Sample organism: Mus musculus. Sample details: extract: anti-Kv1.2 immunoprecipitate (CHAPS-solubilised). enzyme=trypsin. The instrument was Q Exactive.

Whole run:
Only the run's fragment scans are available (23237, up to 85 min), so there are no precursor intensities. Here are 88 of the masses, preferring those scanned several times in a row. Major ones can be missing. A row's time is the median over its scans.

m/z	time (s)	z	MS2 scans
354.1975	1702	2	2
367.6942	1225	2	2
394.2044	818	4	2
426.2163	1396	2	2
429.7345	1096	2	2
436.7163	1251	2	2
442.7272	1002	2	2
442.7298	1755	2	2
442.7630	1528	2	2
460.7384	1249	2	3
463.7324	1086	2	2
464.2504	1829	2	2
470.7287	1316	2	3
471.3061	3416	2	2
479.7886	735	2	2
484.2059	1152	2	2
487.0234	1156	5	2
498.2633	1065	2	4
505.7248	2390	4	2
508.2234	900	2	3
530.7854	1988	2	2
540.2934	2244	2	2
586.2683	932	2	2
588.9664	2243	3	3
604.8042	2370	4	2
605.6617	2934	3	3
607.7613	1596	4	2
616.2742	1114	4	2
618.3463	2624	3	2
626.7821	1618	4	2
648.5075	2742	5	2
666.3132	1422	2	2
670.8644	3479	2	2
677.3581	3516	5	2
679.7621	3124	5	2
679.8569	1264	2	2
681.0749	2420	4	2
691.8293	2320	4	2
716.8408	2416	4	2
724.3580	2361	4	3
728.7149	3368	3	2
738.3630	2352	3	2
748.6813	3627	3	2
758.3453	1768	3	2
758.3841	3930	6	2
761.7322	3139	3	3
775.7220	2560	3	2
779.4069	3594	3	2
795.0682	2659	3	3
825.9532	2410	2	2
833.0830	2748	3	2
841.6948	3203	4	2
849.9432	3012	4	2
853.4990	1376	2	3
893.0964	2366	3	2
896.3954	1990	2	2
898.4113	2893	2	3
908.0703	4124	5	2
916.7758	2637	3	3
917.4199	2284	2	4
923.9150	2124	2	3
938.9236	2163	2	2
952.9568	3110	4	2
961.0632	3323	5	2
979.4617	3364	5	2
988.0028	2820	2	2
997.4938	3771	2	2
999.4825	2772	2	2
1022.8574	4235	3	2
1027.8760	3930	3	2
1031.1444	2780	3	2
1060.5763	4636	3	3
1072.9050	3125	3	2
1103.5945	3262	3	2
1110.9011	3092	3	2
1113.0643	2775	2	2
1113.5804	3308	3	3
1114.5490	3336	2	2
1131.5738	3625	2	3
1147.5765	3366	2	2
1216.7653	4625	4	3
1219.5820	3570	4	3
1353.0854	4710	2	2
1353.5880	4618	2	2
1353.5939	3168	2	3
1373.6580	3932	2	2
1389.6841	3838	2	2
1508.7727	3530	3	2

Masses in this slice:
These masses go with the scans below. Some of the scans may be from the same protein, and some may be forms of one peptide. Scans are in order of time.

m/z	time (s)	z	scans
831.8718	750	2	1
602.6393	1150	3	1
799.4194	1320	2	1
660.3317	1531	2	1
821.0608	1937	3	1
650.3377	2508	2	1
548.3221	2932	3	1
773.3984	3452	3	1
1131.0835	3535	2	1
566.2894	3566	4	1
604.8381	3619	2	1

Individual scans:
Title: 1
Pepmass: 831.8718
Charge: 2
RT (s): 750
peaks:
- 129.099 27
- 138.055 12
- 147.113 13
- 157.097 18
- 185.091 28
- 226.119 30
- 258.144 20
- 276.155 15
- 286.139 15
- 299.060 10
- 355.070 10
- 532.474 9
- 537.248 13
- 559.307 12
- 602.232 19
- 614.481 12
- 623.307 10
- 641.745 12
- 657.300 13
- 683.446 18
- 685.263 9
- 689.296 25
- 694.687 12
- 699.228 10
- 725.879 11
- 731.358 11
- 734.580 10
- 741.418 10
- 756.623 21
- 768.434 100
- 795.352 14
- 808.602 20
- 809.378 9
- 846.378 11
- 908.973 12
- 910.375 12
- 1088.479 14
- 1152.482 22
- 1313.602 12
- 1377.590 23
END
Candidate: SPTPQNQDGDTM(ox)VEK - 99%
From: Protein Aster-B (Gramd1b, Q80TI0)
Assigned peaks: 147.113 -> y1+ | 276.155 -> y2+ | 623.307 -> y5+ | 795.352 -> y7+ | 910.375 -> y8+ | 1152.482 -> y10+ | 1377.590 -> y12+ | 689.296 -> y12++ | 185.091 -> b2+ | 286.139 -> b3+ | 559.307 -> y5-CH4SO+ | 731.358 -> y7-CH4SO+ | 846.378 -> y8-CH4SO+ | 1088.479 -> y10-CH4SO+ | 657.300 -> y12-CH4SO++ | 157.097 -> a2+ | 258.144 -> a3+

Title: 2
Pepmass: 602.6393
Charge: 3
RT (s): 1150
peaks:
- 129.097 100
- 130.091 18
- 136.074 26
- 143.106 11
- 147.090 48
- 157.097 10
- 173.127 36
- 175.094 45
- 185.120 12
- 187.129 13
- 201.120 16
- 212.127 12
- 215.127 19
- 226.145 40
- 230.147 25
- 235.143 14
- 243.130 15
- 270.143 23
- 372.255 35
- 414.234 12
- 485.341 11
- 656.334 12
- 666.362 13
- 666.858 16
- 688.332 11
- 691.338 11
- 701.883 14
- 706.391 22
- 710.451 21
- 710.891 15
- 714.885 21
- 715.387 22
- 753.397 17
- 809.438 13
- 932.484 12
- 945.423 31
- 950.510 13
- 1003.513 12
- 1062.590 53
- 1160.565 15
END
Candidate: SSIETKPDAS(ph)PQLPKK - 85% or something unlisted - 15%
From: Protein Aster-B (Gramd1b, Q80TI0)
Assigned peaks: 372.255 -> y3+ | 485.341 -> y4+ | 710.451 -> y6+ | 1160.565 -> y10+ | 1062.590 -> y10-H3PO4+ | 710.891 -> y13-H3PO4++ | 270.143 -> b3-H2O+

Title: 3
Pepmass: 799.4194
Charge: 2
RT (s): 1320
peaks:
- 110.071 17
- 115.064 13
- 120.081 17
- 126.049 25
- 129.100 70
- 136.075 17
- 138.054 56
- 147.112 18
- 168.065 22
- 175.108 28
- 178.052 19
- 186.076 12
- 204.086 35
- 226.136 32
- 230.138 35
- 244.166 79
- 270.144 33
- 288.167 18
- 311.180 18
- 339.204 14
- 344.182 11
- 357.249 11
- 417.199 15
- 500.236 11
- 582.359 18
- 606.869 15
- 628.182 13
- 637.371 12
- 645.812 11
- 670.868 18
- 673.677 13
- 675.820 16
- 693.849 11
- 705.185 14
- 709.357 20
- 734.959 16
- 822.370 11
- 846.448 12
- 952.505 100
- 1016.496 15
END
Candidate: SSIETKPDASPQLPK - 90%
From: Protein Aster-B (Gramd1b, Q80TI0)
Assigned peaks: 147.112 -> y1+ | 244.166 -> y2+ | 357.249 -> y3+ | 582.359 -> y5+ | 952.505 -> y9+ | 417.199 -> b4+ | 1016.496 -> b10+ | 270.144 -> b3-H2O+ | 500.236 -> b5-H2O+ | 339.204 -> PQL internal | 344.182 -> IET internal

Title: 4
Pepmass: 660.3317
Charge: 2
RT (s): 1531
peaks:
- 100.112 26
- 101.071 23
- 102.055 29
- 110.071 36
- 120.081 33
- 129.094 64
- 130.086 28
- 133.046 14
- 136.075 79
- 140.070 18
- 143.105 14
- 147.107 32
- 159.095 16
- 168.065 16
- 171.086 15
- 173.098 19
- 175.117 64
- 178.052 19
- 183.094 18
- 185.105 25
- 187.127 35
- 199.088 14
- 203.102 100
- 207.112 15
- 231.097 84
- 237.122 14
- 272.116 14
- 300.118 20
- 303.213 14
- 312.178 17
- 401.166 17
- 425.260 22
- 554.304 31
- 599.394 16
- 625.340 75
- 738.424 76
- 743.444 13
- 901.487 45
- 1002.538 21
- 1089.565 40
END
Candidate: TESTYLAEIHR - 99%
From: Protein Aster-B (Gramd1b, Q80TI0)
Assigned peaks: 175.117 -> y1+ | 312.178 -> y2+ | 425.260 -> y3+ | 554.304 -> y4+ | 625.340 -> y5+ | 738.424 -> y6+ | 901.487 -> y7+ | 1002.538 -> y8+ | 1089.565 -> y9+ | 231.097 -> b2+ | 300.118 -> b3-H2O+ | 401.166 -> b4-H2O+ | 203.102 -> a2+ | 102.055 -> E immonium | 110.071 -> H immonium | 136.075 -> Y immonium

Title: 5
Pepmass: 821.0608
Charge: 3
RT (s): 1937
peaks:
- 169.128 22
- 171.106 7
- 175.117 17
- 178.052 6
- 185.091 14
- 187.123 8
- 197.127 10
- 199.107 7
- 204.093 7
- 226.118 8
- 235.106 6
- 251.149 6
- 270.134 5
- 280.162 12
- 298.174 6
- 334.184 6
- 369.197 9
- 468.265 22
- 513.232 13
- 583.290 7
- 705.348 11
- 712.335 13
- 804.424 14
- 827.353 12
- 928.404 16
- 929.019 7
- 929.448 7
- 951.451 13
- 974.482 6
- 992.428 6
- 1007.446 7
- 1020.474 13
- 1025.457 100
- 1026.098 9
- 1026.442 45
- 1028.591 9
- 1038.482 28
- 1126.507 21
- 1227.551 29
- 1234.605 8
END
Candidate: VPHLEEVM(ox)SPVTTPTDEDVGHR - 99%
From: Protein Aster-B (Gramd1b, Q80TI0)
Assigned peaks: 175.117 -> y1+ | 369.197 -> y3+ | 468.265 -> y4+ | 583.290 -> y5+ | 712.335 -> y6+ | 827.353 -> y7+ | 928.404 -> y8+ | 1025.457 -> y9+ | 513.232 -> y9++ | 1126.507 -> y10+ | 1227.551 -> y11+ | 197.127 -> b2+ | 334.184 -> b3+ | 705.348 -> b6+ | 804.424 -> b7+ | 951.451 -> b8+ | 1038.482 -> b9+ | 1234.605 -> b11+ | 1007.446 -> y9-H2O+ | 974.482 -> b9-CH4SO+ | 1020.474 -> b9-H2O+ | 185.091 -> SP internal | 199.107 -> TP internal | 251.149 -> HL internal | 280.162 -> PVT-H2O internal | 298.174 -> PVT internal

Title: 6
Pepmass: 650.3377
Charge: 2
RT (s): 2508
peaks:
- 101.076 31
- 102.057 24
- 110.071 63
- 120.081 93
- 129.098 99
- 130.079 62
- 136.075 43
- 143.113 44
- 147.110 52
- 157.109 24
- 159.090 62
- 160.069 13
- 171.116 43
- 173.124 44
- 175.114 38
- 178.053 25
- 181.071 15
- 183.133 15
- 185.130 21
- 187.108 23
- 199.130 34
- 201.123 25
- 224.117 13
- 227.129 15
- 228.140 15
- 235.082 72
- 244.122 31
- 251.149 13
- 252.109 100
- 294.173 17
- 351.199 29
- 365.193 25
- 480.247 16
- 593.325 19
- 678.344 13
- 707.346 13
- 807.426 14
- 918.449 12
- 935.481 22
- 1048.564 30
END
Candidate: NHLQDVLEGFK - 99%
Assigned peaks: 147.110 -> y1+ | 351.199 -> y3+ | 480.247 -> y4+ | 593.325 -> y5+ | 807.426 -> y7+ | 935.481 -> y8+ | 1048.564 -> y9+ | 252.109 -> b2+ | 365.193 -> b3+ | 707.346 -> b6+ | 918.449 -> y8-NH3+ | 235.082 -> b2-NH3+ | 224.117 -> a2+ | 251.149 -> HL internal | 110.071 -> H immonium | 120.081 -> F immonium

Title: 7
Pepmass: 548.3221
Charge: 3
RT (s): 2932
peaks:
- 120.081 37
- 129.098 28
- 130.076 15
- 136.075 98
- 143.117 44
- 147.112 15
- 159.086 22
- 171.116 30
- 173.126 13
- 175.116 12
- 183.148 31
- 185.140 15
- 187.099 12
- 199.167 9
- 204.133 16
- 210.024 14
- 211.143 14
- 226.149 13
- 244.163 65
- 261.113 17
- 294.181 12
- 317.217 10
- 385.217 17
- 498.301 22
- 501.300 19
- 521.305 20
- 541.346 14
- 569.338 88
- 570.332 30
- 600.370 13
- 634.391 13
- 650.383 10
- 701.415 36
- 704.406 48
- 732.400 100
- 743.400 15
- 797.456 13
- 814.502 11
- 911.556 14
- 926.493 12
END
Candidate: RLDLAYPLTVGSIPK - 99%
From: E3 ubiquitin-protein ligase DTX1 (Dtx1, Q61010)
Assigned peaks: 147.112 -> y1+ | 244.163 -> y2+ | 501.300 -> y5+ | 600.370 -> y6+ | 701.415 -> y7+ | 814.502 -> y8+ | 911.556 -> y9+ | 385.217 -> b3+ | 498.301 -> b4+ | 569.338 -> b5+ | 732.400 -> b6+ | 541.346 -> a5+ | 704.406 -> a6+ | 183.148 -> PL-CO internal | 211.143 -> PL internal | 136.075 -> Y immonium

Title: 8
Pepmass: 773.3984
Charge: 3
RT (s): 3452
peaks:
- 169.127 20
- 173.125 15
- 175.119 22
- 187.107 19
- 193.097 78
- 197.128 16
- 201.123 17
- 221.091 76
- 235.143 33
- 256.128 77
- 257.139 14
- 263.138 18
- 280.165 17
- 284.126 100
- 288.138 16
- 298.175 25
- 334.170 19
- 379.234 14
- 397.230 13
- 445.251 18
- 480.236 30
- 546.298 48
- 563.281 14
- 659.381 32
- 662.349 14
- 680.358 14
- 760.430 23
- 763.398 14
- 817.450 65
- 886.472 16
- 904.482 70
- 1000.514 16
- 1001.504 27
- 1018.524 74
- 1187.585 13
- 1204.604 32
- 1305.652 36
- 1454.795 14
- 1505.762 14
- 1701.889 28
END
Candidate: GYLPE(cam)PVTVTWNSGTLTNGVR - 70% or something unlisted - 30%
Assigned peaks: 175.119 -> y1+ | 445.251 -> y4+ | 546.298 -> y5+ | 659.381 -> y6+ | 760.430 -> y7+ | 817.450 -> y8+ | 904.482 -> y9+ | 1018.524 -> y10+ | 1204.604 -> y11+ | 1305.652 -> y12+ | 1505.762 -> y14+ | 1701.889 -> y16+ | 221.091 -> b2+ | 886.472 -> y9-H2O+ | 1000.514 -> y10-H2O+ | 1001.504 -> y10-NH3+ | 1187.585 -> y11-NH3+ | 193.097 -> a2+ | 197.128 -> PV internal | 201.123 -> VT internal | 256.128 -> PE(cam)-CO internal | 280.165 -> PVT-H2O internal | 284.126 -> PE(cam) internal | 298.175 -> PVT internal | 680.358 -> PE(cam)PVTV internal

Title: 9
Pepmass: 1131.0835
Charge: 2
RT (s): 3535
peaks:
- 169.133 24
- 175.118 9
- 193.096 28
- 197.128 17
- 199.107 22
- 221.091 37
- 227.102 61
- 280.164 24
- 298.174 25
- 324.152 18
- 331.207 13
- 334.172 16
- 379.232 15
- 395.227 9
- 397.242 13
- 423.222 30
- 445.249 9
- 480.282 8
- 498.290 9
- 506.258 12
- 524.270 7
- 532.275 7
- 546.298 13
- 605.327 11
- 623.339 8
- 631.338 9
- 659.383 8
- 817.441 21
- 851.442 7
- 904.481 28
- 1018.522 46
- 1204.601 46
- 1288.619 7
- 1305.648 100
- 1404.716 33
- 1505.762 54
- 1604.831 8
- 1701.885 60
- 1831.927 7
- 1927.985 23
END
Candidate: GYLPEPVTVTWNSGTLTNGVR - 99%
Assigned peaks: 175.118 -> y1+ | 331.207 -> y3+ | 445.249 -> y4+ | 546.298 -> y5+ | 659.383 -> y6+ | 817.441 -> y8+ | 904.481 -> y9+ | 1018.522 -> y10+ | 1204.601 -> y11+ | 1305.648 -> y12+ | 1404.716 -> y13+ | 1505.762 -> y14+ | 1604.831 -> y15+ | 1701.885 -> y16+ | 851.442 -> y16++ | 1927.985 -> y18+ | 221.091 -> b2+ | 334.172 -> b3+ | 1288.619 -> y12-NH3+ | 193.096 -> a2+ | 169.133 -> PV-CO internal | 197.128 -> PV internal | 199.107 -> PE-CO internal | 227.102 -> PE internal | 280.164 -> PVT-H2O internal | 298.174 -> PVT internal | 324.152 -> PEP internal | 397.242 -> PVTV internal | 423.222 -> PEPV internal | 498.290 -> PVTVT internal | 524.270 -> PEPVT internal | 623.339 -> PEPVTV internal

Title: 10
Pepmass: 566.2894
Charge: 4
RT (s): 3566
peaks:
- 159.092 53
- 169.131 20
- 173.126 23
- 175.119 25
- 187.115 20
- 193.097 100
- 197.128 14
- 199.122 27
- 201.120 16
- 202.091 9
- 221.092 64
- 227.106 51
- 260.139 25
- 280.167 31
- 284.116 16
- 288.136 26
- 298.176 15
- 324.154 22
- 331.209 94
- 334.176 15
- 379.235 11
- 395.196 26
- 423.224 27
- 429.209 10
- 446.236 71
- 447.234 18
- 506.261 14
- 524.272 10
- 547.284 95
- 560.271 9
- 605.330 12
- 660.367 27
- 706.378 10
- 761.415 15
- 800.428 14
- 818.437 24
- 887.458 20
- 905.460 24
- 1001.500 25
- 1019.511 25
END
Compared with scan 9, this peptide measures about 0.98 Da heavier. Shared peaks include that scan's b2+, b3+, y1+ and y3+. Moved by the same mass: scan 9's y4+ to 446.236, y5+ to 547.284, y6+ to 660.367, y10+ to 1019.511.
Candidate: GYLPEPVTVTWNSGTLTN(deam)GVR - 99%
Assigned peaks: 175.119 -> y1+ | 331.209 -> y3+ | 446.236 -> y4+ | 547.284 -> y5+ | 660.367 -> y6+ | 761.415 -> y7+ | 818.437 -> y8+ | 1019.511 -> y10+ | 221.092 -> b2+ | 334.176 -> b3+ | 560.271 -> b5+ | 429.209 -> y4-NH3+ | 800.428 -> y8-H2O+ | 887.458 -> y9-H2O+ | 1001.500 -> y10-H2O+ | 193.097 -> a2+ | 197.128 -> PV internal | 260.139 -> TW-CO internal | 280.167 -> PVT-H2O internal | 288.136 -> TW internal | 298.176 -> PVT internal | 324.154 -> PEP internal | 423.224 -> PEPV internal | 524.272 -> PEPVT internal | 159.092 -> W immonium

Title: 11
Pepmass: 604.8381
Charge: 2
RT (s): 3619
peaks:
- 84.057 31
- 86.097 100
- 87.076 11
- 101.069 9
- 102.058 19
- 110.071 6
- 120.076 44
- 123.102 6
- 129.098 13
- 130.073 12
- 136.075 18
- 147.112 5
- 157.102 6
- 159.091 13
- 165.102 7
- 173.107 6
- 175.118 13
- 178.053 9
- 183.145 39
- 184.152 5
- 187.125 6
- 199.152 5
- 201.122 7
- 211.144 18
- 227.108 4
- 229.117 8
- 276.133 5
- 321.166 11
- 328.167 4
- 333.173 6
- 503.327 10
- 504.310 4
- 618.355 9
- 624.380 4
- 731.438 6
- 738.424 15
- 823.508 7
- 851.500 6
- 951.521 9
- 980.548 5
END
Candidate: EKGYIDLSKR - 99%
From: Eukaryotic translation initiation factor 2 subunit 1 (Eif2s1, Q6ZWX6)
Assigned peaks: 175.118 -> y1+ | 503.327 -> y4+ | 618.355 -> y5+ | 731.438 -> y6+ | 951.521 -> y8+ | 86.097 -> L/I immonium | 136.075 -> Y immonium

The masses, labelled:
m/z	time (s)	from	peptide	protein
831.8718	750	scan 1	SPTPQNQDGDTM(ox)VEK	Gramd1b
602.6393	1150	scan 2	SSIETKPDAS(ph)PQLPKK	Gramd1b
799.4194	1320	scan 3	SSIETKPDASPQLPK	Gramd1b
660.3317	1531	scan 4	TESTYLAEIHR	Gramd1b
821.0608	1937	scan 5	VPHLEEVM(ox)SPVTTPTDEDVGHR	Gramd1b
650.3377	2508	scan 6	NHLQDVLEGFK	-
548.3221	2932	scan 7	RLDLAYPLTVGSIPK	Dtx1
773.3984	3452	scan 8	GYLPE(cam)PVTVTWNSGTLTNGVR (uncertain)	-
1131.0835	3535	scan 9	GYLPEPVTVTWNSGTLTNGVR	-
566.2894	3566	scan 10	GYLPEPVTVTWNSGTLTN(deam)GVR	-
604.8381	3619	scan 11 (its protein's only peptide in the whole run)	EKGYIDLSKR	Eif2s1 (rests on one peptide)

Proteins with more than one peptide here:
- Scans 1, 2, 3, 4 and 5: 5 peptides of Protein Aster-B (Gramd1b, Q80TI0). These scans cover residues 30-44, 265-280, 538-548 and 573-594 of its 738 residues.